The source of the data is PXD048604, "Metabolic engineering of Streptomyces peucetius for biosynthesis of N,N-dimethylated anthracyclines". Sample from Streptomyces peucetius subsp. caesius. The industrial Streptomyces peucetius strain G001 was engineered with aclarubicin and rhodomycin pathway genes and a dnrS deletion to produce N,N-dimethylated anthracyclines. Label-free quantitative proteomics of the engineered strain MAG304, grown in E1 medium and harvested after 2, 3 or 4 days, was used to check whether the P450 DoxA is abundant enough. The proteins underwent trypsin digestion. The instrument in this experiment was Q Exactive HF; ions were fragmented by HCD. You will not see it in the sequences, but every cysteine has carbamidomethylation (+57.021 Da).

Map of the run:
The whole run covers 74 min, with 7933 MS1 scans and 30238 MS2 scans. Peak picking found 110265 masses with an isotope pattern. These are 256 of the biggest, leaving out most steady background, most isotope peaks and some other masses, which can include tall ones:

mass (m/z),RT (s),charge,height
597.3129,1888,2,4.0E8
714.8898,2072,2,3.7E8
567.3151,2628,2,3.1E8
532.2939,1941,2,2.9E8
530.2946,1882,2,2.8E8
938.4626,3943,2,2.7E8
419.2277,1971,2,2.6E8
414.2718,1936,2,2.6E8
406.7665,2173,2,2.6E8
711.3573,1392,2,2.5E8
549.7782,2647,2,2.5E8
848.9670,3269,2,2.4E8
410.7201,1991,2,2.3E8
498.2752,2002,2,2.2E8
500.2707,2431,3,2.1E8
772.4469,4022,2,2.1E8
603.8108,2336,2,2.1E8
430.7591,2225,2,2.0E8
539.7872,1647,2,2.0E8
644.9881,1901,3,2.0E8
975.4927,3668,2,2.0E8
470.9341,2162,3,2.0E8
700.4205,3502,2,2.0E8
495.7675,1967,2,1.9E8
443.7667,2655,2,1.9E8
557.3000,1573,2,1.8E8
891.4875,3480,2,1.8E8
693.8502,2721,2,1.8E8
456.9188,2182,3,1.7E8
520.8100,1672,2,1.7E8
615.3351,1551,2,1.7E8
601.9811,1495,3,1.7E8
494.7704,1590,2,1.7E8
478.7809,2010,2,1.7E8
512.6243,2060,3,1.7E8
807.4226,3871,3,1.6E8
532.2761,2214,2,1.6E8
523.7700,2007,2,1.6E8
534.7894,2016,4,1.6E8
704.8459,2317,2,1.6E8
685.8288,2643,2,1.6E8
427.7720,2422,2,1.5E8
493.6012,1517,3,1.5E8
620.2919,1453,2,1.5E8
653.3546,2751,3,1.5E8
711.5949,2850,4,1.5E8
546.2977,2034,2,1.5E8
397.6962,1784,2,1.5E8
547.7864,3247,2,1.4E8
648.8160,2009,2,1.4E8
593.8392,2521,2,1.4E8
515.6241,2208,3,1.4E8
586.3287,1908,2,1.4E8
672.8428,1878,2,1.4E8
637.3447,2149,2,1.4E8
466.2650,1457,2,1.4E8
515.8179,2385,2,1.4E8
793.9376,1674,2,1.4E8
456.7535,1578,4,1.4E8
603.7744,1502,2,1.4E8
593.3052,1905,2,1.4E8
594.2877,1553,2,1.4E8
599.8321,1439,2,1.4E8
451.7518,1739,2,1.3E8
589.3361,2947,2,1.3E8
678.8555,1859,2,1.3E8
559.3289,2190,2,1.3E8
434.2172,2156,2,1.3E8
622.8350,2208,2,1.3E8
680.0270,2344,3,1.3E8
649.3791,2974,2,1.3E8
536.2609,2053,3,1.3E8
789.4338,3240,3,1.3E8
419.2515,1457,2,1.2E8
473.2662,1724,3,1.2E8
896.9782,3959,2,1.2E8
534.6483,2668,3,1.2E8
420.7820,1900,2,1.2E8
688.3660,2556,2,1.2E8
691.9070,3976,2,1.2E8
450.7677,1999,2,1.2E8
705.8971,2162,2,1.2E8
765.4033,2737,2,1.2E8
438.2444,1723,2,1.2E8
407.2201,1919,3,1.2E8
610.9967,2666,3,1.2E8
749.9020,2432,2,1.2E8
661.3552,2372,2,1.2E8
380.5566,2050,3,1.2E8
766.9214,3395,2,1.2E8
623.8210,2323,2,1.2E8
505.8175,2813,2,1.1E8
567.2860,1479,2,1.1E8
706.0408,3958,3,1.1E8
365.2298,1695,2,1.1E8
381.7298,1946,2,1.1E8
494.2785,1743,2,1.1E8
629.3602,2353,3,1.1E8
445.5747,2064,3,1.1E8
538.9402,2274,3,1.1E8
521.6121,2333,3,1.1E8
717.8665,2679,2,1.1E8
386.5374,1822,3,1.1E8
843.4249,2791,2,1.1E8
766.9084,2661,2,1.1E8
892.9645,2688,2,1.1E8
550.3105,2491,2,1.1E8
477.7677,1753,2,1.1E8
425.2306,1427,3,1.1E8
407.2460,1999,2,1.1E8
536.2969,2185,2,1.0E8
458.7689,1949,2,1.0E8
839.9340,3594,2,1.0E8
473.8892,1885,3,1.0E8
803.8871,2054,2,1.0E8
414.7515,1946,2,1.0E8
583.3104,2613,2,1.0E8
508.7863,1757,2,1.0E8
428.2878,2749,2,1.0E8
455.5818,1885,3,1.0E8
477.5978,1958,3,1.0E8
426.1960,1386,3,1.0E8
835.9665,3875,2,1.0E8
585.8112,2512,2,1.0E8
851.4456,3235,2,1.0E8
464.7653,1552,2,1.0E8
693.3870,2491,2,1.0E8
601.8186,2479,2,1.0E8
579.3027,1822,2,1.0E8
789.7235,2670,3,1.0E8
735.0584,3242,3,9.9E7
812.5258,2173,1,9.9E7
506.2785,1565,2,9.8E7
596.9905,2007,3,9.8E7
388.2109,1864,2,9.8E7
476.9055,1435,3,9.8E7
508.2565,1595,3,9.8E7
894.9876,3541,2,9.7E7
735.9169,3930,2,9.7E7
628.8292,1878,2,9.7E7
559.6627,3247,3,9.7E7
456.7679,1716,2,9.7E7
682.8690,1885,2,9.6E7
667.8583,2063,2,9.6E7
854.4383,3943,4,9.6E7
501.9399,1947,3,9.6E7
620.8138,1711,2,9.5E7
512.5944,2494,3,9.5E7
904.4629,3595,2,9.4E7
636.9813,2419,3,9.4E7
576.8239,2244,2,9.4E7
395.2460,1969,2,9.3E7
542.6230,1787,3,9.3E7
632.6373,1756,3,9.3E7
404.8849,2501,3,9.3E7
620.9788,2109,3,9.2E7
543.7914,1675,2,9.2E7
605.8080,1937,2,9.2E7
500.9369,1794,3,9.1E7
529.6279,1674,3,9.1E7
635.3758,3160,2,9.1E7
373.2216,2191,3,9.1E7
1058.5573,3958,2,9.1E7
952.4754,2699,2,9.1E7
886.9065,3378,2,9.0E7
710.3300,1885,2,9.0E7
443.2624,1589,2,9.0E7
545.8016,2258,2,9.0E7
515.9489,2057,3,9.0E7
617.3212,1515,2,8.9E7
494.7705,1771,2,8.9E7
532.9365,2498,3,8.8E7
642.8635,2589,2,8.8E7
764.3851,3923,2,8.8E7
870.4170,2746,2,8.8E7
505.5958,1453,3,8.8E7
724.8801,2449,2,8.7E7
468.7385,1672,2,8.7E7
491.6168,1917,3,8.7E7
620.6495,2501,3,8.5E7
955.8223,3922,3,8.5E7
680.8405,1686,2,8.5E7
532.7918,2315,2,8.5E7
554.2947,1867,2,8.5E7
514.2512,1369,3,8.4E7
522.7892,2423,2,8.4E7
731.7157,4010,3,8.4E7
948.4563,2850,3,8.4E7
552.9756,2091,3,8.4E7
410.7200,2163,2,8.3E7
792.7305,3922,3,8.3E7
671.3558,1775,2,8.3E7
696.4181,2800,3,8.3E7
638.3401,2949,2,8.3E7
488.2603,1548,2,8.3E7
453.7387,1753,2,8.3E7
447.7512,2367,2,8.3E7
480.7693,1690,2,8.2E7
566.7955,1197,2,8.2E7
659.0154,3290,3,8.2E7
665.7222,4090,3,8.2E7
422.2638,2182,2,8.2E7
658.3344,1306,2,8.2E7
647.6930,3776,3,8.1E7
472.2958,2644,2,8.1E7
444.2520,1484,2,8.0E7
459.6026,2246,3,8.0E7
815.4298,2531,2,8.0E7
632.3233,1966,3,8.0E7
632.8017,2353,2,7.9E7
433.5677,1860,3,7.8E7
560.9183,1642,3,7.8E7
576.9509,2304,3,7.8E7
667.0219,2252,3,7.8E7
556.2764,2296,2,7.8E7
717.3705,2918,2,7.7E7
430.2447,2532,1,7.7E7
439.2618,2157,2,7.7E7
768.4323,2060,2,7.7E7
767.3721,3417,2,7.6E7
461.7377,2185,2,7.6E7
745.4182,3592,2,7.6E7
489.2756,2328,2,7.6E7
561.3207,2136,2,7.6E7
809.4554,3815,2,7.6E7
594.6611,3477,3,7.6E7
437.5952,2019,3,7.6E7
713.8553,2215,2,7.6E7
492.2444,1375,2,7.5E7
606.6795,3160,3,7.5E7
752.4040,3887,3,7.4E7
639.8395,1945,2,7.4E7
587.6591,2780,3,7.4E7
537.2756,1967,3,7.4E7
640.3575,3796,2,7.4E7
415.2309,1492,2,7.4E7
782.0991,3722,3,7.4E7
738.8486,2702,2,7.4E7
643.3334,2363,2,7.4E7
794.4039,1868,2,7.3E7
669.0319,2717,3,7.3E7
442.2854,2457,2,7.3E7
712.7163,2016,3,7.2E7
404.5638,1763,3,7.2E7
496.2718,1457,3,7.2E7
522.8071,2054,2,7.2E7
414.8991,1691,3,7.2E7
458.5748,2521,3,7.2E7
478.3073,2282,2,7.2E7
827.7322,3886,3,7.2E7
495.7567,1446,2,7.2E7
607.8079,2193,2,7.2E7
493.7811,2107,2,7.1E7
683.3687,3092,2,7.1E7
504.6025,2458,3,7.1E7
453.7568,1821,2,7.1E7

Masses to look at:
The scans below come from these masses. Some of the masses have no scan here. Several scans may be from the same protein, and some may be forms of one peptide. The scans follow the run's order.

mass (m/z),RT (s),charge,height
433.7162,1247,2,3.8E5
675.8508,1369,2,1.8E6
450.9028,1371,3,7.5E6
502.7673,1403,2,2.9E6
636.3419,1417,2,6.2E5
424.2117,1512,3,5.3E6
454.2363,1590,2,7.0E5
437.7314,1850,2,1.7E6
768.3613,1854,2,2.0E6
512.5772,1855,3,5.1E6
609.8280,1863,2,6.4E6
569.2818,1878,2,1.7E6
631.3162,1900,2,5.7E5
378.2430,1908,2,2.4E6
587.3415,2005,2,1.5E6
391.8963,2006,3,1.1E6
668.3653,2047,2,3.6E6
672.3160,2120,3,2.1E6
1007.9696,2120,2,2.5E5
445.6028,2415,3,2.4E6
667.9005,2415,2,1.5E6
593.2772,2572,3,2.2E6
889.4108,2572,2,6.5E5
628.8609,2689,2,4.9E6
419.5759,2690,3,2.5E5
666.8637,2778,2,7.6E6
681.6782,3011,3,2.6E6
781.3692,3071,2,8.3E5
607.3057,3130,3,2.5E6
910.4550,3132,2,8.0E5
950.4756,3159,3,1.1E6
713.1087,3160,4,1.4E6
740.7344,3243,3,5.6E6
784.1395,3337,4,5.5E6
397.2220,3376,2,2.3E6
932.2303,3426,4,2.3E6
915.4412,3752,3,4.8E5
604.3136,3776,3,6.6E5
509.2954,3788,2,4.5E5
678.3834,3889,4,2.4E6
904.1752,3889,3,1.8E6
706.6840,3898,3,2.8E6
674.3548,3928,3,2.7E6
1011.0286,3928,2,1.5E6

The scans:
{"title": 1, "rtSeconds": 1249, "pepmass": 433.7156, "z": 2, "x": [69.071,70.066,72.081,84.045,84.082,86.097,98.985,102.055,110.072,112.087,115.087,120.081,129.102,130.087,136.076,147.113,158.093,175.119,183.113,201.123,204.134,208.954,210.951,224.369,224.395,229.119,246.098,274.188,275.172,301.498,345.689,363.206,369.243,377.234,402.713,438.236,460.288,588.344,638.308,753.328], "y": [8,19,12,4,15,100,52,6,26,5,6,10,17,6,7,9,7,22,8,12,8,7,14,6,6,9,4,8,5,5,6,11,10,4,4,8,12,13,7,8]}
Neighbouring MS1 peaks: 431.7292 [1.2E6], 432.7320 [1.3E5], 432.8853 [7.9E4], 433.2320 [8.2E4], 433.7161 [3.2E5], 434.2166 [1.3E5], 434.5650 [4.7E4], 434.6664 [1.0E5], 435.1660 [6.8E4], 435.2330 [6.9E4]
Interpretation: IDAEYAGK (99%)
From: Hypoxanthine phosphoribosyltransferase (hpt, A0ABY6IHT0)
Fragment annotation:
  84.05 E-H2O immonium
  84.08 K-NH3 immonium
  86.10 L/I immonium
  102.06 E immonium
  129.10 y(1)-H2O
  130.09 y(1)-NH3
  136.08 Y immonium
  147.11 y(1)
  201.12 a(2)
  204.13 y(2)
  229.12 b(2)
  275.17 y(3)
  438.24 y(4)
  638.31 y(6)

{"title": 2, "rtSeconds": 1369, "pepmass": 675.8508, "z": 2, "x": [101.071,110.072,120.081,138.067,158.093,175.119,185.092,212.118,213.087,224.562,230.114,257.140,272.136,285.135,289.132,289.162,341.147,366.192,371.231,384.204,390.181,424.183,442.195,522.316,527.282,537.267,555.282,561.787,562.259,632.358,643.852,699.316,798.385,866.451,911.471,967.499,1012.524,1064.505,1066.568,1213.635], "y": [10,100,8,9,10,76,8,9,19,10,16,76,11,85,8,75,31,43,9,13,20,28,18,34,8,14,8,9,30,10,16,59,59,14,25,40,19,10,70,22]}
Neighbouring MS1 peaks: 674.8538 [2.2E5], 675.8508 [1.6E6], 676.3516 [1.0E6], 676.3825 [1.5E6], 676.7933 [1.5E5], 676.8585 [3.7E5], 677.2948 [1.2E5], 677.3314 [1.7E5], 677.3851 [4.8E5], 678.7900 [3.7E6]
Interpretation: HFVTSQEPIHR (99%)
From: Uricase (pucL, A0ABY6IEH8)
Fragment annotation:
  101.07 Q immonium
  110.07 H immonium
  120.08 F immonium
  158.09 y(1)-NH3
  175.12 y(1)
  257.14 a(2)
  285.14 b(2)
  366.19 b(3)-H2O
  384.20 b(3)
  442.20 internal SQEP
  522.32 y(4)
  866.45 y(7)
  967.50 y(8)
  1066.57 y(9)
  1213.64 y(10)

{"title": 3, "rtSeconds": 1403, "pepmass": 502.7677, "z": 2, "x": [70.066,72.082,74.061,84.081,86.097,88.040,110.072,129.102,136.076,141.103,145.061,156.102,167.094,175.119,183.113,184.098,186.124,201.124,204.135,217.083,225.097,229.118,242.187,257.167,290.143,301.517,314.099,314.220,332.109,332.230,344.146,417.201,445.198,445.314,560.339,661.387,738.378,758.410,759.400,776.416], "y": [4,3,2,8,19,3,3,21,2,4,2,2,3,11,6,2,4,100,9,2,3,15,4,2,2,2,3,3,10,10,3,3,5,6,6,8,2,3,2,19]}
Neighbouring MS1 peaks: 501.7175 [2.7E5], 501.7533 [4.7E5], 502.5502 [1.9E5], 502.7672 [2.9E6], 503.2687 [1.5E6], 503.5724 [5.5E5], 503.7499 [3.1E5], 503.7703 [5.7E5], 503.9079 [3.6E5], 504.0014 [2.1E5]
Interpretation: DLDTDIKGK (99%)
From: Hypoxanthine phosphoribosyltransferase (hpt, A0ABY6IHT0)
Fragment annotation:
  74.06 T immonium
  84.08 K-NH3 immonium
  86.10 L/I immonium
  88.04 a(1)
  129.10 y(1)-H2O
  186.12 y(2)-H2O
  201.12 a(2)
  204.14 y(2)
  217.08 internal DT
  229.12 b(2)
  242.19 internal IK
  314.10 internal DTD-H2O
  314.22 y(3)-H2O
  332.11 internal DTD
  332.23 y(3)
  344.15 b(3)
  417.20 a(4)
  445.20 b(4)
  445.31 y(4)
  560.34 y(5)
  661.39 y(6)
  758.41 y(7)-H2O
  776.42 y(7)

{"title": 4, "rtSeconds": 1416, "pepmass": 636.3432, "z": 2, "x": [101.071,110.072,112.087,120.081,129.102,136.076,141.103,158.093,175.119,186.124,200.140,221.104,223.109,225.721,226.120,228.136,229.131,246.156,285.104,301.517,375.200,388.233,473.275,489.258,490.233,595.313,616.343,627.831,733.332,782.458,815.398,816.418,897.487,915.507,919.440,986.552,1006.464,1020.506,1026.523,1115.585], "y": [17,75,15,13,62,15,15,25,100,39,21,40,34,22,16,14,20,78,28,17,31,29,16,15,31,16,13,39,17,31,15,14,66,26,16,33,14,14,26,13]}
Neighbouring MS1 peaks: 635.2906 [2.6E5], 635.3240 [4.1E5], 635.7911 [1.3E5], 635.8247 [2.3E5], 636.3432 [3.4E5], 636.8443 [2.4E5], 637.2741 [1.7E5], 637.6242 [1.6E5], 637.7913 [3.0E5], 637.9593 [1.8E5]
Interpretation: RLVQAVDDEAR (65%)
From: Septation protein SepH (sepH, A0ABY6IDX8), if the peptide is right
Fragment annotation:
  101.07 Q immonium
  112.09 R-NH3 immonium
  158.09 y(1)-NH3
  175.12 y(1)
  200.14 internal VQ-CO
  228.14 internal VQ
  229.13 y(2)-NH3
  246.16 y(2)
  375.20 y(3)
  490.23 y(4)
  627.83 precursor-NH3 2+
  782.46 b(7)
  897.49 b(8)
  1026.52 b(9)
  1115.59 y(10)

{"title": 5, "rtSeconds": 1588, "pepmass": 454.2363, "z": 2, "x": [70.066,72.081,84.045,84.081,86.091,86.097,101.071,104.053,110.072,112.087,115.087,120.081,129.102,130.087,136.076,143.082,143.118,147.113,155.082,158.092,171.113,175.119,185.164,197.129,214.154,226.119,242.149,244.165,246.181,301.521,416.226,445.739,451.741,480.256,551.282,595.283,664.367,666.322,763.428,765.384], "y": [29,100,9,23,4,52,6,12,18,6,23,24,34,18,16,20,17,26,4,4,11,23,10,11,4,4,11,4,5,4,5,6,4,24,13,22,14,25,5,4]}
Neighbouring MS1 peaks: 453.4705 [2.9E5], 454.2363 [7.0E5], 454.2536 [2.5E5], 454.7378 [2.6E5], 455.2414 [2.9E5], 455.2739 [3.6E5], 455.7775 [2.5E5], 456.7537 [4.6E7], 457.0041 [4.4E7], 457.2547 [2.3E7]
Interpretation: AAVADGFTR (99%)
Fragment annotation:
  72.08 V immonium
  112.09 R-NH3 immonium
  115.09 a(2)
  120.08 F immonium
  143.08 b(2)
  143.12 internal AV-CO
  158.09 y(1)-NH3
  171.11 internal AV
  175.12 y(1)
  214.15 a(3)
  242.15 b(3)
  480.26 y(4)
  595.28 y(5)
  666.32 y(6)
  765.38 y(7)

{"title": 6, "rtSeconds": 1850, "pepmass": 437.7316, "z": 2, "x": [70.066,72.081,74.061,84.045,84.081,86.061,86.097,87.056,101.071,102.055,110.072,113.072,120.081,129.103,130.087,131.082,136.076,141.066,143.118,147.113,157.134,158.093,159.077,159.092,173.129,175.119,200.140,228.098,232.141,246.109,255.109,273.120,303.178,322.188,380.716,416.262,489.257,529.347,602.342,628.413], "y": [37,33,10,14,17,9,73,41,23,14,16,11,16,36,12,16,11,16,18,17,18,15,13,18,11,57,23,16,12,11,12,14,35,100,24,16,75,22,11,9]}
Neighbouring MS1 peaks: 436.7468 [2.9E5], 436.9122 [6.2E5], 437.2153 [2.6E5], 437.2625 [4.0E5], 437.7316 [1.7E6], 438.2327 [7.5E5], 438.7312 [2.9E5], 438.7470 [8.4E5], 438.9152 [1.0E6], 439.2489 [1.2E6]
Interpretation: GTNIWAGR (99%)
From: L-glyceraldehyde 3-phosphate reductase (mgrA, A0ABY6IAX9)
Fragment annotation:
  74.06 T immonium
  86.10 L/I immonium
  87.06 N immonium
  131.08 a(2)
  141.07 b(2)-H2O
  158.09 y(1)-NH3
  159.08 b(2)
  159.09 W immonium
  175.12 y(1)
  232.14 y(2)
  255.11 b(3)-H2O
  273.12 b(3)
  303.18 y(3)
  489.26 y(4)
  602.34 y(5)

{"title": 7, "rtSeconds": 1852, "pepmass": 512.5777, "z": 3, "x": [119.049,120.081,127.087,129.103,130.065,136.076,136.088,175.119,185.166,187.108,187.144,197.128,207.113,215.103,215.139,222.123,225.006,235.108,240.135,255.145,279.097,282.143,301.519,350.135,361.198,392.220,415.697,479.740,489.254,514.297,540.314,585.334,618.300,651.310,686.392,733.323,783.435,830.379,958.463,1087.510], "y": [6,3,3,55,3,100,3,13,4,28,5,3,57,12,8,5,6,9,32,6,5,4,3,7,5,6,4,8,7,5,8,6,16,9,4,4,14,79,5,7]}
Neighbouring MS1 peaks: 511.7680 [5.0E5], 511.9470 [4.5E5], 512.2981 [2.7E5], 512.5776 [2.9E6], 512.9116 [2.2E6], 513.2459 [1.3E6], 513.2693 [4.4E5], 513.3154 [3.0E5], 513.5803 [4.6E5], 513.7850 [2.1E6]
Interpretation: AYDVEKPDEQWR (99%)
From: peptide-methionine (R)-S-oxide reductase (msrB, A0ABY6IHJ4)
Fragment annotation:
  136.08 Y immonium
  175.12 y(1)
  187.11 internal DV-CO
  207.11 a(2)
  215.10 internal DV
  235.11 b(2)
  279.10 internal YD
  350.14 b(3)
  361.20 y(2)
  415.70 y(6) 2+
  479.74 y(7) 2+
  489.25 y(3)
  618.30 y(4)
  651.31 y(10) 2+
  733.32 y(5)
  830.38 y(6)
  958.46 y(7)
  1087.51 y(8)

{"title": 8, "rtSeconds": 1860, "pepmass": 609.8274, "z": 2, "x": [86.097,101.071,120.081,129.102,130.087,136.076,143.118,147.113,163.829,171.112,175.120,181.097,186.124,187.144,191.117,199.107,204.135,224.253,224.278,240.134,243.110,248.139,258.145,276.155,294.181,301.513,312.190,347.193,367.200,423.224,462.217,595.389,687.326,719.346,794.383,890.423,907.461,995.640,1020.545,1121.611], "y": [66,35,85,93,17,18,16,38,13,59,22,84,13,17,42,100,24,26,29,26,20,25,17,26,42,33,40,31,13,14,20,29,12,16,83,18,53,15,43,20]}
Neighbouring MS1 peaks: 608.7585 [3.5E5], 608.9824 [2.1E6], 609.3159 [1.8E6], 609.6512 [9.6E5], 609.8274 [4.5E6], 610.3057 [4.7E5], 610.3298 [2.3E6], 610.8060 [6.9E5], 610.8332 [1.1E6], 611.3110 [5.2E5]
Interpretation: PTILGQNQYGK (99%)
From: Uricase (pucL, A0ABY6IEH8)
Fragment annotation:
  86.10 L/I immonium
  101.07 Q immonium
  129.10 y(1)-H2O
  130.09 y(1)-NH3
  136.08 Y immonium
  147.11 y(1)
  171.11 a(2)
  181.10 b(2)-H2O
  186.12 y(2)-H2O
  199.11 b(2)
  204.14 y(2)
  243.11 internal QN
  294.18 b(3)-H2O
  312.19 b(3)
  367.20 y(3)
  794.38 y(7)
  890.42 y(8)-NH3
  907.46 y(8)
  1020.55 y(9)
  1121.61 y(10)

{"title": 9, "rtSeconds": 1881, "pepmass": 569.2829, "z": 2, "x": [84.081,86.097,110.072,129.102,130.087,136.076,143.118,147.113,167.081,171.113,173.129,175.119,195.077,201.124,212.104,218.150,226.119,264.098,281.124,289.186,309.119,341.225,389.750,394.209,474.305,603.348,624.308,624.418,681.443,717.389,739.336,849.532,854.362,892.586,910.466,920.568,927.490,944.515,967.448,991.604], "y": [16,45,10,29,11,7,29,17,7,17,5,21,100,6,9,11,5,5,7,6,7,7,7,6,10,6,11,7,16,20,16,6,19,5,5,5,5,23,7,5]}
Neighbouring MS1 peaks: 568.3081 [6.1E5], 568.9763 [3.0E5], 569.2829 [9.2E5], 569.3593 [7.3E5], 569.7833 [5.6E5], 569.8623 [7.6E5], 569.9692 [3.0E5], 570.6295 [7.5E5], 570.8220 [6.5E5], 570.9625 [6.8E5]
Interpretation: not identified

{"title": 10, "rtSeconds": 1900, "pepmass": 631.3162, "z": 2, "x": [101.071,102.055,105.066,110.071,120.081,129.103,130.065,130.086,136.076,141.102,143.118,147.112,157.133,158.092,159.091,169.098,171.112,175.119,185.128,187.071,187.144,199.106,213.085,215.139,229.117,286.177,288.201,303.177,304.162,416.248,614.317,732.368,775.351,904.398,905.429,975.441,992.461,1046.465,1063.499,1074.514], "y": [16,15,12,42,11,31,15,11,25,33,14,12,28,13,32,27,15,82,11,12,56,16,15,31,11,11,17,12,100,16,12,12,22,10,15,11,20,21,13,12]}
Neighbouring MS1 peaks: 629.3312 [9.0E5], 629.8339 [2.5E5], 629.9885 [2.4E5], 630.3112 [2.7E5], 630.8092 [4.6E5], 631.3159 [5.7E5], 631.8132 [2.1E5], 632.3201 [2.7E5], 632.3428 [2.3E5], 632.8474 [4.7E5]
Interpretation: TLAAEGLDDAER as its M+1 isotope (90%)
Fragment annotation:
  102.06 E immonium
  143.12 internal GL-CO
  157.13 internal LA-CO
  158.09 y(1)-NH3
  171.11 internal GL
  175.12 y(1)
  185.13 internal LA
  187.07 internal EG
  187.14 a(2)
  215.14 b(2)
  229.12 internal LD
  286.18 b(3)
  304.16 y(2)
  775.35 y(7)
  904.40 y(8)
  975.44 y(9)
  1046.47 y(10)

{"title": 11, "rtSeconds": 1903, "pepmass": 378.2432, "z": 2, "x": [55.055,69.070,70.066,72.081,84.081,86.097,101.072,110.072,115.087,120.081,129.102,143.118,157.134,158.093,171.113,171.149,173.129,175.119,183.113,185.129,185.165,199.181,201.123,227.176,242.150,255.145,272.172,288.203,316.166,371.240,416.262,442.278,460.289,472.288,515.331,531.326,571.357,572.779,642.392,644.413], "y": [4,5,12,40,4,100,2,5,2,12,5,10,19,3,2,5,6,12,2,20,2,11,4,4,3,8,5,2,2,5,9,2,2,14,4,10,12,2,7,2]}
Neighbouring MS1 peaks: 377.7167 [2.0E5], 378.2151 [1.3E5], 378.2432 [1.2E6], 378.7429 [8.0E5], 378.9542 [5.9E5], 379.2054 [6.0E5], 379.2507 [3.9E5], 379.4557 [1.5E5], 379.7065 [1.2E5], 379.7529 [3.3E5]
Interpretation: IAVTVPR (99%)
From: Class I SAM-dependent methyltransferase (OGH68_10225, A0ABY6I7K7)
Fragment annotation:
  70.07 P immonium
  72.08 V immonium
  86.10 L/I immonium
  143.12 internal AV-CO
  157.13 a(2)
  158.09 y(1)-NH3
  171.11 internal AV
  173.13 internal VT-CO
  175.12 y(1)
  183.11 internal VT-H2O
  185.13 b(2)
  201.12 internal VT
  255.15 y(2)-NH3
  272.17 y(2)
  371.24 y(3)
  472.29 y(4)
  571.36 y(5)
  642.39 y(6)

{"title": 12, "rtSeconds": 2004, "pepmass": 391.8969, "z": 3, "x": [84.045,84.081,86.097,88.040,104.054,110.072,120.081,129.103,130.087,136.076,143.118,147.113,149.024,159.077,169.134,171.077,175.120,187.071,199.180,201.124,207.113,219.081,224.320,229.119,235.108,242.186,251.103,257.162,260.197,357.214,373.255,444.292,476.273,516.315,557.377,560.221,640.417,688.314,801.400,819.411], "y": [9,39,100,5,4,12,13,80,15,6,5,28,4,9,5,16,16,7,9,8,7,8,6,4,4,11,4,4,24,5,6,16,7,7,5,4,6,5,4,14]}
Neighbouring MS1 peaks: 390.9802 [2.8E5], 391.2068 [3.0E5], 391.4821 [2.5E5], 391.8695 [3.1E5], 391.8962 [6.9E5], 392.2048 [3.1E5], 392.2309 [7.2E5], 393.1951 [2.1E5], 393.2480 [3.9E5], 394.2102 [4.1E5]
Interpretation: ILKDLDTDIK (90%)
From: Hypoxanthine phosphoribosyltransferase (hpt, A0ABY6IHT0)
Fragment annotation:
  84.08 K-NH3 immonium
  86.10 L/I immonium
  88.04 D immonium
  129.10 y(1)-H2O
  130.09 y(1)-NH3
  147.11 y(1)
  169.13 b(3)-H2O 2+
  199.18 a(2)
  242.19 y(2)-H2O
  260.20 y(2)
  357.21 y(3)-H2O
  476.27 y(4)
  801.40 y(7)-H2O
  819.41 y(7)

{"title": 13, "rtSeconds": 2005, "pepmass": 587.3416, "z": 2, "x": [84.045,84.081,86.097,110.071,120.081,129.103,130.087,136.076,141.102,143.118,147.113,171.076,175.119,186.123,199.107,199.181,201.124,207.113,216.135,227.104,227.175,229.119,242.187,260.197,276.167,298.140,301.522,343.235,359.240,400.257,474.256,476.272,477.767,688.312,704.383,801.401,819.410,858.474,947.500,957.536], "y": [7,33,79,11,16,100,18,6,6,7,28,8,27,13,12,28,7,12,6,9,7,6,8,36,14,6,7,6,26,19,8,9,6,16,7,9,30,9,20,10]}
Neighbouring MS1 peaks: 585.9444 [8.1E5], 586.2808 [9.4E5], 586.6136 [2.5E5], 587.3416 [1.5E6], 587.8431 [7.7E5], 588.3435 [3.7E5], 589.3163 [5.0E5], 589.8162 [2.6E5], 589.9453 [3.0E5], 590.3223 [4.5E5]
Same neutral mass as scan 12, at another charge and at about the same time. The peaks in common include that scan's y(1), y(2), y(4) and y(7).
Interpretation: ILKDLDTDIK (99%)
From: Hypoxanthine phosphoribosyltransferase (hpt, A0ABY6IHT0)
Fragment annotation:
  84.08 K-NH3 immonium
  86.10 L/I immonium
  129.10 y(1)-H2O
  130.09 y(1)-NH3
  147.11 y(1)
  199.18 a(2)
  201.12 internal DL-CO
  227.18 b(2)
  229.12 internal DL
  242.19 y(2)-H2O
  260.20 y(2)
  474.26 y(8) 2+
  476.27 y(4)
  704.38 y(6)
  801.40 y(7)-H2O
  819.41 y(7)
  947.50 y(8)

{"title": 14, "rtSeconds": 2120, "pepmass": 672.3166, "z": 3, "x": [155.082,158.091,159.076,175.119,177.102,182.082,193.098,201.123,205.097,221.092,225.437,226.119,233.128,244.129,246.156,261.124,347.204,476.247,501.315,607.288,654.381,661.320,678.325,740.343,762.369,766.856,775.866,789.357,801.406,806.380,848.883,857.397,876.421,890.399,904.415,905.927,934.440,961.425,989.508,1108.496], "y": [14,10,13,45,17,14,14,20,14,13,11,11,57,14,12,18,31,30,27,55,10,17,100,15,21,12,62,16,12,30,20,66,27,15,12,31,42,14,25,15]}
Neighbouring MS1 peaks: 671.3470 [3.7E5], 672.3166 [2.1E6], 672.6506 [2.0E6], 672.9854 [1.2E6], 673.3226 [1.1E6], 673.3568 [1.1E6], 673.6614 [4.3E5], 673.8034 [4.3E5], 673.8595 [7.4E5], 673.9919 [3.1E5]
Interpretation: FGPYASREEATQAMETAR (99%)
Fragment annotation:
  155.08 internal GP
  158.09 y(1)-NH3
  159.08 internal AS
  175.12 y(1)
  177.10 a(2)
  205.10 b(2)
  233.13 internal PY-CO
  246.16 y(2)
  261.12 internal PY
  347.20 y(3)
  476.25 y(4)
  607.29 y(5)
  678.33 y(6)
  740.34 y(13) 2+
  766.86 y(14)-H2O 2+
  775.87 y(14) 2+
  789.36 y(7)-NH3
  806.38 y(7)
  848.88 y(15)-NH3 2+
  857.40 y(15) 2+
  905.93 y(16) 2+
  934.44 y(17) 2+
  1108.50 b(10)

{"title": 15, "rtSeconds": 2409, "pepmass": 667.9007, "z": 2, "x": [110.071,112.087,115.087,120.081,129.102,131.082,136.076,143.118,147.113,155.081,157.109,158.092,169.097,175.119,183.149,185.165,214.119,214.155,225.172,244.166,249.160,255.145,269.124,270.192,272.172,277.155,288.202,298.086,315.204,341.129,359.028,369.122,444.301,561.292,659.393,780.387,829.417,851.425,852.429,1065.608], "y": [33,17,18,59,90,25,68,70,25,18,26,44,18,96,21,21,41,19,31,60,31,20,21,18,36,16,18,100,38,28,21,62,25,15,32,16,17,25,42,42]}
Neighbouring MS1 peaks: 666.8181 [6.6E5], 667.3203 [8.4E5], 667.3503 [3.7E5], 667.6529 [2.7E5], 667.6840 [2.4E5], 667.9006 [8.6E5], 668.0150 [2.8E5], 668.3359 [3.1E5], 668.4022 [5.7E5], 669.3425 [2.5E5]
Interpretation: RIPEVVAIAGGPR (90%)
From: Sugar-binding domain-containing protein (OGH68_05990, A0ABY6IHC4)
Fragment annotation:
  112.09 R-NH3 immonium
  157.11 y(1)-H2O
  158.09 y(1)-NH3
  175.12 y(1)
  255.15 y(2)-NH3
  270.19 b(2)
  272.17 y(2)
  277.16 y(6)-NH3 2+
  659.39 precursor-NH3 2+
  1065.61 y(11)

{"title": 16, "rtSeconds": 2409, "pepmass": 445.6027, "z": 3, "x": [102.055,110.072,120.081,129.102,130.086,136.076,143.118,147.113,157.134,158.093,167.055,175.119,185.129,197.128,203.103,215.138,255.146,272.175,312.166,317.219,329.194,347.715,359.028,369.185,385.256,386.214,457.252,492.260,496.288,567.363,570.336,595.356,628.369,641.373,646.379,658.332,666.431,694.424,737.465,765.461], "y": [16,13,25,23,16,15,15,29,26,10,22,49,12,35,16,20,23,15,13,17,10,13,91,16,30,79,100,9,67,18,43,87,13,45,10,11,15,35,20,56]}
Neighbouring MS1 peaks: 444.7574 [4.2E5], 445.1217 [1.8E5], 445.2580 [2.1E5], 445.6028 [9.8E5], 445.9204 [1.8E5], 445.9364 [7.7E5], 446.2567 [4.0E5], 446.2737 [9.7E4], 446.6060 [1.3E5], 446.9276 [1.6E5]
Interpretation: RIPEVVAIAGGPR (99%)
From: Sugar-binding domain-containing protein (OGH68_05990, A0ABY6IHC4)
Fragment annotation:
  102.06 E immonium
  157.13 internal AI-CO
  158.09 y(1)-NH3
  175.12 y(1)
  185.13 internal AI
  255.15 y(2)-NH3
  272.18 y(2)
  312.17 y(3)-NH3
  329.19 y(3)
  347.72 b(6) 2+
  369.19 y(4)-NH3
  386.21 y(4)
  457.25 y(5)
  496.29 b(4)
  567.36 a(5)
  570.34 y(6)
  595.36 b(5)
  641.37 y(7)
  666.43 a(6)
  694.42 b(6)
  737.47 a(7)
  765.46 b(7)

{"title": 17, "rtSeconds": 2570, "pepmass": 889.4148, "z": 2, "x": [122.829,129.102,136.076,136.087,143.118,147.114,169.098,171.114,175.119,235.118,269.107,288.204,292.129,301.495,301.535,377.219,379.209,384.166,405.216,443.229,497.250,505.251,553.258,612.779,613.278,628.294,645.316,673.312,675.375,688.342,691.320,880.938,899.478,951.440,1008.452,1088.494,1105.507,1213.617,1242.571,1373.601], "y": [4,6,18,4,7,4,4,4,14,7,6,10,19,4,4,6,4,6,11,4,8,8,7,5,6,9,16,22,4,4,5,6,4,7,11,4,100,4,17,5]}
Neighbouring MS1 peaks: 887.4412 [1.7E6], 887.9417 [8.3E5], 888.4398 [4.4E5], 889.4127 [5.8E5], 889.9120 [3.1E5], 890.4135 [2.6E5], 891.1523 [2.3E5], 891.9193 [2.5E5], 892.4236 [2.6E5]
Interpretation: AGYLMHPGPYGEWGSR (99%)
From: L-glyceraldehyde 3-phosphate reductase (mgrA, A0ABY6IAX9)
Fragment annotation:
  136.08 Y immonium
  175.12 y(1)
  235.12 internal HP
  269.11 internal MH
  292.13 b(3)
  377.22 a(4)
  405.22 b(4)
  505.25 y(4)
  553.26 y(10) 2+
  612.78 y(11)-H2O 2+
  613.28 y(11)-NH3 2+
  645.32 a(6)
  673.31 b(6)
  691.32 y(6)
  951.44 y(8)
  1008.45 y(9)
  1088.49 y(10)-NH3
  1105.51 y(10)
  1242.57 y(11)
  1373.60 y(12)

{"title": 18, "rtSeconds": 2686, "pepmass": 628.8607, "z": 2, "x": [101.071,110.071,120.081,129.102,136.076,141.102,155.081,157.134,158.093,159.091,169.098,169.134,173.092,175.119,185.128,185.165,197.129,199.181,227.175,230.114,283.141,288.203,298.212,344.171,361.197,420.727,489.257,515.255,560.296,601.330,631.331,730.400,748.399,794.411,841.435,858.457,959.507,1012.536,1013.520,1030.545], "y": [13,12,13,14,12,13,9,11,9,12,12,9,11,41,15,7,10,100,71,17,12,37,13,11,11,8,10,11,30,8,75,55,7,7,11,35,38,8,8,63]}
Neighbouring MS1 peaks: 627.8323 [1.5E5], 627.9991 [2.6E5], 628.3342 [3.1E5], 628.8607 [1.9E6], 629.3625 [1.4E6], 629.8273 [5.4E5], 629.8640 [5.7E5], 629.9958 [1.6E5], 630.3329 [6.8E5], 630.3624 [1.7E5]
Interpretation: ILATQVAAQWR (99%)
From: Uricase (pucL, A0ABY6IEH8)
Fragment annotation:
  101.07 Q immonium
  155.08 internal AT-H2O
  157.13 internal LA-CO
  158.09 y(1)-NH3
  159.09 W immonium
  173.09 internal AT
  175.12 y(1)
  185.13 internal LA
  199.18 a(2)
  227.18 b(2)
  230.11 internal TQ
  298.21 b(3)
  344.17 y(2)-NH3
  361.20 y(2)
  489.26 y(3)
  560.30 y(4)
  631.33 y(5)
  730.40 y(6)
  841.44 y(7)-NH3
  858.46 y(7)
  959.51 y(8)
  1012.54 y(9)-H2O
  1013.52 y(9)-NH3
  1030.55 y(9)

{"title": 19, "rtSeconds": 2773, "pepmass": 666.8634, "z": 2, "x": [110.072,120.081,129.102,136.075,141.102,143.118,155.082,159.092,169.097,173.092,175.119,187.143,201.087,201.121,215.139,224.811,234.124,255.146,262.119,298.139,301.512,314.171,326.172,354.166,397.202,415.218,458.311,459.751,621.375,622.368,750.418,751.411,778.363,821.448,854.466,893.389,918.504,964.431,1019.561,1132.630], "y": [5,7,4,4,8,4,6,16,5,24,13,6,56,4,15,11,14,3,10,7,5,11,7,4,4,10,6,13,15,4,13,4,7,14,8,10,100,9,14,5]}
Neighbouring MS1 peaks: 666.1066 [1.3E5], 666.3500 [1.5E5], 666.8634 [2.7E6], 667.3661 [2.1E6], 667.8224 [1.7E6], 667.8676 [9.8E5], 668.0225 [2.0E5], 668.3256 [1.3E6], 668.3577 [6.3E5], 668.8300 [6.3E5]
Interpretation: AELTPAEYAVLR (99%)
From: peptide-methionine (R)-S-oxide reductase (msrB, A0ABY6IHJ4)
Fragment annotation:
  136.08 Y immonium
  141.10 internal PA-CO
  169.10 internal PA
  173.09 a(2)
  175.12 y(1)
  187.14 internal LT-CO
  201.09 b(2)
  215.14 internal LT
  298.14 internal PAE
  314.17 b(3)
  397.20 b(4)-H2O
  415.22 b(4)
  458.31 y(4)
  459.75 y(8) 2+
  621.38 y(5)
  750.42 y(6)
  821.45 y(7)
  918.50 y(8)
  1019.56 y(9)
  1132.63 y(10)

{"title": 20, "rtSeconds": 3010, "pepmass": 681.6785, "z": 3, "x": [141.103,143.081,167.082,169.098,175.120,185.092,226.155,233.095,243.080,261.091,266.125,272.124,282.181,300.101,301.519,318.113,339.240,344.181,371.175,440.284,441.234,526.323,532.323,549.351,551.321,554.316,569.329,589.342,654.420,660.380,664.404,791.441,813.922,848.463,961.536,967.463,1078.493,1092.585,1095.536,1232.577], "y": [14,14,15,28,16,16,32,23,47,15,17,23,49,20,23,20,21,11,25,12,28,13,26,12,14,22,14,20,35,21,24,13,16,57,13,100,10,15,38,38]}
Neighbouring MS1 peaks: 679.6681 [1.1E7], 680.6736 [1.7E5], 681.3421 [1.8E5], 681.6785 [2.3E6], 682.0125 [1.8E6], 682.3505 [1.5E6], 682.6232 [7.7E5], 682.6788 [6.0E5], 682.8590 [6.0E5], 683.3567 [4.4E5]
Interpretation: EMGVPALIHQPSYSMINR (90%)
From: L-glyceraldehyde 3-phosphate reductase (mgrA, A0ABY6IAX9)
Fragment annotation:
  175.12 y(1)
  233.10 a(2)
  243.08 b(2)-H2O
  261.09 b(2)
  282.18 internal PAL
  300.10 b(3)-H2O
  318.11 b(3)
  532.32 internal PALIH
  660.38 internal PALIHQ
  813.92 y(14) 2+
  967.46 y(8)
  1078.49 y(9)-NH3
  1095.54 y(9)
  1232.58 y(10)

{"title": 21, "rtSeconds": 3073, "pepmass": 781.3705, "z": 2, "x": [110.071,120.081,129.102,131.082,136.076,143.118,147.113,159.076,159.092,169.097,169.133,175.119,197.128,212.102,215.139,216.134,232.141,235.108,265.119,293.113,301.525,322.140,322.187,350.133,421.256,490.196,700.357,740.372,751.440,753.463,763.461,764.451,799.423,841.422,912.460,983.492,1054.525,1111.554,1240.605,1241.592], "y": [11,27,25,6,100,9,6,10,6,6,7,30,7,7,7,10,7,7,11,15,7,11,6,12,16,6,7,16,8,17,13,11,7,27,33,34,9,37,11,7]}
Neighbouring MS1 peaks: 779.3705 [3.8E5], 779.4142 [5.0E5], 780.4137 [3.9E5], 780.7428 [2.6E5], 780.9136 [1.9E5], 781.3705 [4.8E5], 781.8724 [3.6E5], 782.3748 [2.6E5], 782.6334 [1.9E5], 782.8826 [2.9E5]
Interpretation: SAYEGAAATGFDVFR (99%)
Fragment annotation:
  120.08 F immonium
  131.08 a(2)
  136.08 Y immonium
  159.08 b(2)
  175.12 y(1)
  235.11 internal AY
  265.12 internal YE-CO
  293.11 internal YE
  322.14 b(3)
  322.19 y(2)
  350.13 internal YEG
  421.26 y(3)
  490.20 b(5)-H2O
  740.37 y(6)
  841.42 y(7)
  912.46 y(8)
  983.49 y(9)
  1054.53 y(10)
  1111.55 y(11)
  1240.61 y(12)

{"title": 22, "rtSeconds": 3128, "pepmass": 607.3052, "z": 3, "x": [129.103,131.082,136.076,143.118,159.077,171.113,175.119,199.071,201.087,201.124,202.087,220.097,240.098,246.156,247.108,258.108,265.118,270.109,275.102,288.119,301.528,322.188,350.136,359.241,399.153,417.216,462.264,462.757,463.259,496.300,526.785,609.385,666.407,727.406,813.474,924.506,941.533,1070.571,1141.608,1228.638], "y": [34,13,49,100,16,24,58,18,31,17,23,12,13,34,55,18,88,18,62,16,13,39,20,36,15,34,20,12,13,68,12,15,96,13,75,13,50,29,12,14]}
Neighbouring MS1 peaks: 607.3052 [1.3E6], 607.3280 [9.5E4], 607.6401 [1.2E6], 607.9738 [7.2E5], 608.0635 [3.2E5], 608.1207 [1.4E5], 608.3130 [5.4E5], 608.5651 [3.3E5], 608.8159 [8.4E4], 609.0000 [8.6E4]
Interpretation: EYGIESAEQFGIHLAR (99%)
From: Uricase (pucL, A0ABY6IEH8)
Fragment annotation:
  131.08 internal SA-CO
  136.08 Y immonium
  143.12 internal GI-CO
  159.08 internal SA
  171.11 internal GI
  175.12 y(1)
  201.09 internal AE
  240.10 internal EQ-H2O
  246.16 y(2)
  258.11 internal EQ
  265.12 a(2)
  270.11 internal ESA-H2O
  275.10 b(2)-H2O
  288.12 internal ESA
  322.19 internal HLA
  350.14 b(3)
  359.24 y(3)
  462.76 y(8)-NH3 2+
  463.26 y(8)-NH3 2+ isotope
  496.30 y(4)
  526.79 y(9)-H2O 2+
  609.39 y(5)
  666.41 y(6)
  813.47 y(7)
  924.51 y(8)-NH3
  941.53 y(8)
  1070.57 y(9)
  1141.61 y(10)
  1228.64 y(11)

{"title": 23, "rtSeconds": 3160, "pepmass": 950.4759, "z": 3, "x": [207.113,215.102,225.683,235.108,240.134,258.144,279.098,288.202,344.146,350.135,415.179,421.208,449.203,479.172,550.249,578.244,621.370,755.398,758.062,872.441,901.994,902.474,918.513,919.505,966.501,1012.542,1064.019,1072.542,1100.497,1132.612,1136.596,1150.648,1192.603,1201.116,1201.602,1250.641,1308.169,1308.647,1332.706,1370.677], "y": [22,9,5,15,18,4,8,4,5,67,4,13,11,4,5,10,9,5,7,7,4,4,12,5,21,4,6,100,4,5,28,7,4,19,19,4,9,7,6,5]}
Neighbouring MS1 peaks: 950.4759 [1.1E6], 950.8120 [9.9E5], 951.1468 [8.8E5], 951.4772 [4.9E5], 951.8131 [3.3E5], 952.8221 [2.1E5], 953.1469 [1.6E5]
Relative to scan 7, this peptide measures about 1313.69 Da heavier. The peaks in common include scan 7's b(2) and b(3). Moved by the same mass, divided by the ion's charge: scan 7's y(6) 2+ to 1072.54 (y(18) 2+ here), y(7) 2+ to 1136.60 (y(19) 2+ here), y(10) 2+ to 1308.17 (y(22) 2+ here).
Interpretation: AYDVEKPDEQWRAELTPAEYAVLR (90%)
From: peptide-methionine (R)-S-oxide reductase (msrB, A0ABY6IHJ4)
Fragment annotation:
  207.11 a(2)
  215.10 internal DV
  235.11 b(2)
  240.13 internal EK-H2O
  258.14 internal EK
  279.10 internal YD
  288.20 y(2)
  344.15 internal DVE
  350.14 b(3)
  421.21 a(4)
  449.20 b(4)
  550.25 a(5)
  578.24 b(5)
  621.37 y(5)
  872.44 y(22) 3+
  901.99 y(15) 2+
  918.51 y(8)
  966.50 y(16) 2+
  1064.02 y(18)-NH3 2+
  1072.54 y(18) 2+
  1136.60 y(19) 2+
  1192.60 y(20)-NH3 2+
  1201.12 y(20) 2+
  1250.64 y(21) 2+
  1308.17 y(22) 2+
  1332.71 y(12)

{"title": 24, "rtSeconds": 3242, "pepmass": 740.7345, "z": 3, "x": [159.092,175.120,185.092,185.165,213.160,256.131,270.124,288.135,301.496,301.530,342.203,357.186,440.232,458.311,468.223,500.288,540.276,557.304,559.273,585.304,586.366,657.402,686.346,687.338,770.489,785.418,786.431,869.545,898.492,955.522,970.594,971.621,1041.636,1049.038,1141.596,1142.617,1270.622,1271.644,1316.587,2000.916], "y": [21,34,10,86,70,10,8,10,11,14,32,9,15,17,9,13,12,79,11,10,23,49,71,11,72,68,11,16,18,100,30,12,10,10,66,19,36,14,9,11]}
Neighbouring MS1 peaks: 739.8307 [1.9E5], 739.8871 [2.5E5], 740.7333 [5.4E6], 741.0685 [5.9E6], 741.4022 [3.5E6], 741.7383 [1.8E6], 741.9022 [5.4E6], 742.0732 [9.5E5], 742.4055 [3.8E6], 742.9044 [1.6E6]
Interpretation: unassigned

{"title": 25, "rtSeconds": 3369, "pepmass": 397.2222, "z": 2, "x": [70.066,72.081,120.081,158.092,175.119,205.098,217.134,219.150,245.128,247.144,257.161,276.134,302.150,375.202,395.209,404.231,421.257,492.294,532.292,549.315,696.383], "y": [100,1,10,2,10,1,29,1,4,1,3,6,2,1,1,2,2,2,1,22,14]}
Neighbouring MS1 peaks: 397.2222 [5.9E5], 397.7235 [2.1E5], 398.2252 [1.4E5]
Interpretation: IMGFGLR (60%)
Fragment annotation:
  120.08 F immonium
  158.09 y(1)-NH3
  175.12 y(1)
  302.15 b(3)
  375.20 internal GFGL
  492.29 y(4)
  532.29 y(5)-NH3
  549.32 y(5)

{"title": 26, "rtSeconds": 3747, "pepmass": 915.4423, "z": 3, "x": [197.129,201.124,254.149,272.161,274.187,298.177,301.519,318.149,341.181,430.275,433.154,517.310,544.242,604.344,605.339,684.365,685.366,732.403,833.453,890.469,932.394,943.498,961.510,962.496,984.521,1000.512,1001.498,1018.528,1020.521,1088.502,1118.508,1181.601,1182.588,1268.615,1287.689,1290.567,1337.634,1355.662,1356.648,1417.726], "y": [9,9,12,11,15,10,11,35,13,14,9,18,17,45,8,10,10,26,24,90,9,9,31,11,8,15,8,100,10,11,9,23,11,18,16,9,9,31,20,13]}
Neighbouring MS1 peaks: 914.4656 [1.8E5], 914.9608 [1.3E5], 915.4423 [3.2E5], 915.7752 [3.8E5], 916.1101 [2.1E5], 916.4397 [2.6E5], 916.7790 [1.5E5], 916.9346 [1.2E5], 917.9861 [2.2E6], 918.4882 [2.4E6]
Interpretation: ALSSPVTMDWMAVSSYGAGTQSSGVVR (99%)
From: Hypoxanthine phosphoribosyltransferase (hpt, A0ABY6IHT0)
Fragment annotation:
  197.13 internal PV
  201.12 internal LS
  254.15 b(3)-H2O
  272.16 b(3)
  274.19 y(2)
  298.18 internal PVT
  341.18 b(4)-H2O
  430.28 y(4)
  433.15 internal MDW
  517.31 y(5)
  544.24 internal PVTMD
  604.34 y(6)
  732.40 y(7)
  833.45 y(8)
  890.47 y(9)
  943.50 y(10)-H2O
  961.51 y(10)
  1000.51 y(11)-H2O
  1001.50 y(11)-NH3
  1018.53 y(11)
  1088.50 b(10)
  1181.60 y(12)
  1268.62 y(13)
  1290.57 b(12)
  1337.63 y(14)-H2O
  1355.66 y(14)

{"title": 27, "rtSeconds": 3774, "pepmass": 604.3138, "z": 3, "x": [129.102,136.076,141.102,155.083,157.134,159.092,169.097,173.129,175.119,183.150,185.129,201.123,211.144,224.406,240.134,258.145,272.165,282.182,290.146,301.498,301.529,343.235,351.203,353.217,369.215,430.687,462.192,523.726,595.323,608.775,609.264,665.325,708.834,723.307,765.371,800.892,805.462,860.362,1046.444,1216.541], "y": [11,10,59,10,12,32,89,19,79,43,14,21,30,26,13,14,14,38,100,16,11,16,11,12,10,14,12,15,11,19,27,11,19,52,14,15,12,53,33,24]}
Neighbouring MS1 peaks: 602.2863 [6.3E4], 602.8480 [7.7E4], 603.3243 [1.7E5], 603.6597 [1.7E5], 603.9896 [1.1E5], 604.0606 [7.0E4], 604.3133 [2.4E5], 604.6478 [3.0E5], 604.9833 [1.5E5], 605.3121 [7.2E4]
Interpretation: LPALSLGLWHNFGDDR (99%)
From: L-glyceraldehyde 3-phosphate reductase (mgrA, A0ABY6IAX9)
Fragment annotation:
  141.10 internal PA-CO
  157.13 internal AL-CO
  159.09 W immonium
  169.10 internal PA
  173.13 internal LS-CO
  175.12 y(1)
  183.15 a(2)
  185.13 internal AL
  201.12 internal LS
  211.14 b(2)
  240.13 internal SLG-H2O
  258.15 internal SLG
  282.18 b(3)
  290.15 y(2)
  369.22 internal PALS
  430.69 y(7) 2+
  462.19 y(4)
  523.73 y(8) 2+
  608.78 y(10) 2+
  609.26 y(5)
  665.33 y(11) 2+
  708.83 y(12) 2+
  723.31 y(6)
  765.37 y(13) 2+
  800.89 y(14) 2+
  860.36 y(7)
  1046.44 y(8)
  1216.54 y(10)

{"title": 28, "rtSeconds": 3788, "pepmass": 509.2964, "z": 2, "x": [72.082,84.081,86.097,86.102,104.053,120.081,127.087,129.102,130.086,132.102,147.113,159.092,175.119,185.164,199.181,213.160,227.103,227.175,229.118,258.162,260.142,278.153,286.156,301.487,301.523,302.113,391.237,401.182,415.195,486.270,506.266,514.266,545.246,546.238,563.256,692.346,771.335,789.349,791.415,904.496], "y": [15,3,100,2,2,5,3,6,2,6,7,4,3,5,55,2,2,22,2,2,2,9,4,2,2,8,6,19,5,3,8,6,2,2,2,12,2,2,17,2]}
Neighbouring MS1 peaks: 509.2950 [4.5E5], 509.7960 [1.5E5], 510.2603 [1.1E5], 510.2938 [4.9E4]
Interpretation: LLVWDIMK (99%)
From: Class I SAM-dependent methyltransferase (OGH68_10225, A0ABY6I7K7)
Fragment annotation:
  72.08 V immonium
  84.08 K-NH3 immonium
  86.10 L/I immonium
  104.05 M immonium
  129.10 y(1)-H2O
  130.09 y(1)-NH3
  147.11 y(1)
  159.09 W immonium
  185.16 internal LV-CO
  199.18 a(2)
  213.16 internal LV
  227.18 b(2)
  229.12 internal DI
  258.16 internal VW-CO
  260.14 y(2)-H2O
  278.15 y(2)
  286.16 internal VW
  302.11 internal WD
  391.24 y(3)
  401.18 internal VWD
  415.20 internal WDI
  506.27 y(4)
  514.27 internal LVWD
  546.24 internal WDIM
  692.35 y(5)
  791.42 y(6)
  904.50 y(7)

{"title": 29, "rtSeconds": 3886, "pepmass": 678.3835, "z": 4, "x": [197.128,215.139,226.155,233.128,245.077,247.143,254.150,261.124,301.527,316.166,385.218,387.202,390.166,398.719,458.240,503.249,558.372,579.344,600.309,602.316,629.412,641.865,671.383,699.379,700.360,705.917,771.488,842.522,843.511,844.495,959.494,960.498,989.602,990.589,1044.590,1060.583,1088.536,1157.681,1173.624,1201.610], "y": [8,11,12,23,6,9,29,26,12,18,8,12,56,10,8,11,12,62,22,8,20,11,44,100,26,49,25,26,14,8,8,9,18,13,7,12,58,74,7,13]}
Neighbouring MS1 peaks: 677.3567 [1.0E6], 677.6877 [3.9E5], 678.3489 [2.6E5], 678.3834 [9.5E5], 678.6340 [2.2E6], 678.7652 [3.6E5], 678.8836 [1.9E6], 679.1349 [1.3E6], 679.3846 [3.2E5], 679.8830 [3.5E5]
Interpretation: RLDSAGVPYEIVPGVPAFAAAAAALKR (99%)
Fragment annotation:
  197.13 internal VP
  233.13 internal PY-CO
  254.15 internal GVP
  261.12 internal PY
  316.17 internal PAF
  385.22 b(3)
  387.20 internal PAFA
  390.17 internal PYE
  398.72 b(8) 2+
  458.24 internal PAFAA
  503.25 internal PYEI
  558.37 y(5)
  579.34 y(12) 2+
  600.31 b(6)
  602.32 internal PYEIV
  629.41 y(6)
  671.38 y(20) 3+
  699.38 b(7)
  705.92 y(15) 2+
  771.49 y(8)
  842.52 y(9)
  959.49 b(9)
  960.50 b(9) isotope
  1088.54 b(10)
  1157.68 y(12)

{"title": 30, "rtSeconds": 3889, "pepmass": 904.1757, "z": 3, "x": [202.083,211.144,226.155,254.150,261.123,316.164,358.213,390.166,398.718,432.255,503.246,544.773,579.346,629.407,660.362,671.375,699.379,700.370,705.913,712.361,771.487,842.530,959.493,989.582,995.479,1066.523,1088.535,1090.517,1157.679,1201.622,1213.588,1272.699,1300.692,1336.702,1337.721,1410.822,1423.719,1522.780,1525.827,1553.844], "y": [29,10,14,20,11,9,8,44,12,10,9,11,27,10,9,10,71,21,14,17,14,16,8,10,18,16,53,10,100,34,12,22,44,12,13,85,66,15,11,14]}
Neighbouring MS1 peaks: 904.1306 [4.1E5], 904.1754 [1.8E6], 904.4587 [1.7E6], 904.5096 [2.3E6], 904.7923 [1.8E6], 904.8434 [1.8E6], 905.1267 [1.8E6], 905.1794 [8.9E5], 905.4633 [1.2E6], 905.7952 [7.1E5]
Same neutral mass as scan 29, at another charge and at about the same time. Recurring here: scan 29's b(9), b(10), y(6), y(8), y(9), y(12), y(12) 2+ and y(15) 2+.
Interpretation: RLDSAGVPYEIVPGVPAFAAAAAALKR (90%)
Fragment annotation:
  254.15 internal GVP
  261.12 internal PY
  316.16 internal PAF
  390.17 internal PYE
  398.72 b(8) 2+
  544.77 b(10) 2+
  579.35 y(12) 2+
  629.41 y(6)
  699.38 b(7)
  705.91 y(15) 2+
  771.49 y(8)
  842.53 y(9)
  959.49 b(9)
  989.58 y(10)
  1088.54 b(10)
  1157.68 y(12)
  1201.62 b(11)
  1272.70 a(12)
  1300.69 b(12)
  1410.82 y(15)
  1553.84 b(15)

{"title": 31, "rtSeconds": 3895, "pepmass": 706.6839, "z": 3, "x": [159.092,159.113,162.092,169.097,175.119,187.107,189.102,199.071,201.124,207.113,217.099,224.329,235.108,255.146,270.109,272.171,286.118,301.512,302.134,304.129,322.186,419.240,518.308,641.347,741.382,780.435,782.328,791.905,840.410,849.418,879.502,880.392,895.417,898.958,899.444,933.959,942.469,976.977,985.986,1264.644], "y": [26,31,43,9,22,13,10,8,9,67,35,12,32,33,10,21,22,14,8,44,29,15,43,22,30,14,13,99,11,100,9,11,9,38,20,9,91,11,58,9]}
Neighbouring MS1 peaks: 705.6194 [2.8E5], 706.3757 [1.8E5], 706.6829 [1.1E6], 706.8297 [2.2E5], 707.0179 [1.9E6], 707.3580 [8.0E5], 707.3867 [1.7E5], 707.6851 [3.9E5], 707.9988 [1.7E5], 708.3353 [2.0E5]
Interpretation: FSSVDTAEMDRVFTLFPR (99%)
Fragment annotation:
  159.11 internal SV-CO
  169.10 internal SV-H2O
  175.12 y(1)
  187.11 internal SV
  207.11 a(2)
  217.10 b(2)-H2O
  235.11 b(2)
  255.15 y(2)-NH3
  272.17 y(2)
  302.13 internal SVD
  304.13 b(3)-H2O
  419.24 y(3)
  518.31 y(8) 2+
  641.35 y(10) 2+
  741.38 y(12) 2+
  780.44 y(6)
  791.91 y(13) 2+
  840.41 y(14)-H2O 2+
  849.42 y(14) 2+
  879.50 y(7)
  898.96 y(15) 2+
  933.96 y(16)-NH3 2+
  942.47 y(16) 2+
  976.98 y(17)-H2O 2+
  985.99 y(17) 2+
  1264.64 y(10)-NH3

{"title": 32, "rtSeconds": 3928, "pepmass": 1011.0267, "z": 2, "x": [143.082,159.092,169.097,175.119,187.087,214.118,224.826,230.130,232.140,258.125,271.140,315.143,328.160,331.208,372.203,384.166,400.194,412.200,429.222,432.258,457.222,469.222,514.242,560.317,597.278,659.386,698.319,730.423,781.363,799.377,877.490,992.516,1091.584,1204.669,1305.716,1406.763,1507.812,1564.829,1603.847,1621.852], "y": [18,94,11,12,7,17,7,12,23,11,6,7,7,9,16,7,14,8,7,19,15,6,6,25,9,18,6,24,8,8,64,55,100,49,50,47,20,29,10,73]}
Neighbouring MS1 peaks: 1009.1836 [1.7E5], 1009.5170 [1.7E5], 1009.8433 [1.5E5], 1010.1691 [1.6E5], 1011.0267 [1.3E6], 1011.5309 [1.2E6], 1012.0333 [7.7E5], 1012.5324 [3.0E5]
Interpretation: AAAWGGTTTIVDFAVQTVGR (99%)
Fragment annotation:
  143.08 b(2)
  159.09 W immonium
  175.12 y(1)
  214.12 b(3)
  230.13 internal AW-CO
  232.14 y(2)
  258.13 internal AW
  315.14 internal AWG
  331.21 y(3)
  372.20 a(4)
  400.19 b(4)
  429.22 a(5)
  432.26 y(4)
  457.22 b(5)
  514.24 b(6)
  560.32 y(5)
  597.28 b(7)-H2O
  659.39 y(6)
  698.32 b(8)-H2O
  730.42 y(7)
  799.38 b(9)-H2O
  877.49 y(8)
  992.52 y(9)
  1091.58 y(10)
  1204.67 y(11)
  1305.72 y(12)
  1406.76 y(13)
  1507.81 y(14)
  1564.83 y(15)
  1603.85 y(16)-H2O
  1621.85 y(16)

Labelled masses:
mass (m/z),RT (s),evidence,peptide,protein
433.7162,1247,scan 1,IDAEYAGK,hpt
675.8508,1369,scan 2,HFVTSQEPIHR,pucL
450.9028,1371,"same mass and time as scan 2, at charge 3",HFVTSQEPIHR,pucL
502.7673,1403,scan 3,DLDTDIKGK,hpt
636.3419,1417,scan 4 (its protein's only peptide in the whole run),RLVQAVDDEAR (uncertain),"sepH, if the peptide is right (rests on one peptide)"
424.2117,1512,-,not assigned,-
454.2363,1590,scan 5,AAVADGFTR,-
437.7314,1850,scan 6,GTNIWAGR,mgrA
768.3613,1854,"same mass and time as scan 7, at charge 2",AYDVEKPDEQWR,msrB
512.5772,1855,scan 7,AYDVEKPDEQWR,msrB
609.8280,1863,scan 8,PTILGQNQYGK,pucL
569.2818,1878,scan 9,not assigned,-
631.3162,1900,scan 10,TLAAEGLDDAER as its M+1 isotope,-
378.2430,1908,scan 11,IAVTVPR,Class I SAM-dependent methyltransferase (A0ABY6I7K7)
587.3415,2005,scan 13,ILKDLDTDIK,hpt
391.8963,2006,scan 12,ILKDLDTDIK,hpt
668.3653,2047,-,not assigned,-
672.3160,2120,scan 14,FGPYASREEATQAMETAR,-
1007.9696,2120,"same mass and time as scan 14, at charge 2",FGPYASREEATQAMETAR,-
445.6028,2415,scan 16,RIPEVVAIAGGPR,Sugar-binding domain-containing protein (A0ABY6IHC4)
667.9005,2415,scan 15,RIPEVVAIAGGPR,Sugar-binding domain-containing protein (A0ABY6IHC4)
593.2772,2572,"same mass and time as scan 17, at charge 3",AGYLMHPGPYGEWGSR,mgrA
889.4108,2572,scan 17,AGYLMHPGPYGEWGSR,mgrA
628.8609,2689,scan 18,ILATQVAAQWR,pucL
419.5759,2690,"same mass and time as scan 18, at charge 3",ILATQVAAQWR,pucL
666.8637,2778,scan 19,AELTPAEYAVLR,msrB
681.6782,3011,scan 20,EMGVPALIHQPSYSMINR,mgrA
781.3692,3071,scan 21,SAYEGAAATGFDVFR,-
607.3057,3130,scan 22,EYGIESAEQFGIHLAR,pucL
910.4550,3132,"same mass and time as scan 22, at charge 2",EYGIESAEQFGIHLAR,pucL
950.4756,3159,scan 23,AYDVEKPDEQWRAELTPAEYAVLR,msrB
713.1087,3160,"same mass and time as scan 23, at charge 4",AYDVEKPDEQWRAELTPAEYAVLR,msrB
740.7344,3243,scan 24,not assigned,-
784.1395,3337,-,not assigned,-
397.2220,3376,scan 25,IMGFGLR (uncertain),-
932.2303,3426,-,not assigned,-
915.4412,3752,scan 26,ALSSPVTMDWMAVSSYGAGTQSSGVVR,hpt
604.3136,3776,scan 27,LPALSLGLWHNFGDDR,mgrA
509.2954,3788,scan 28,LLVWDIMK,Class I SAM-dependent methyltransferase (A0ABY6I7K7)
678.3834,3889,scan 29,RLDSAGVPYEIVPGVPAFAAAAAALKR,-
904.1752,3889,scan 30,RLDSAGVPYEIVPGVPAFAAAAAALKR,-
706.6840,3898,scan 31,FSSVDTAEMDRVFTLFPR,-
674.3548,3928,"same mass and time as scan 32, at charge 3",AAAWGGTTTIVDFAVQTVGR,-
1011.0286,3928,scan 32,AAAWGGTTTIVDFAVQTVGR,-

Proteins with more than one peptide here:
- Scans 1, 3, 12, 13 and 26: 4 peptides of Hypoxanthine phosphoribosyltransferase (hpt, A0ABY6IHT0). These scans cover residues 26-33 and 54-92 of its 179 residues.
- Scans 2, 8, 18 and 22: 4 peptides of Uricase (pucL, A0ABY6IEH8). These scans cover residues 2-12, 70-96 and 184-194 of its 307 residues.
- Scans 6, 17, 20 and 27: 4 peptides of L-glyceraldehyde 3-phosphate reductase (mgrA, A0ABY6IAX9). These scans cover residues 29-44, 102-117, 188-205 and 337-344 of its 345 residues.
- Scans 7, 19 and 23: 3 peptides of peptide-methionine (R)-S-oxide reductase (msrB, A0ABY6IHJ4). These scans cover residues 2-25 of its 135 residues.
- Scans 11 and 28: 2 peptides of Class I SAM-dependent methyltransferase (OGH68_10225, A0ABY6I7K7). These scans cover residues 119-125 and 202-209 of its 247 residues.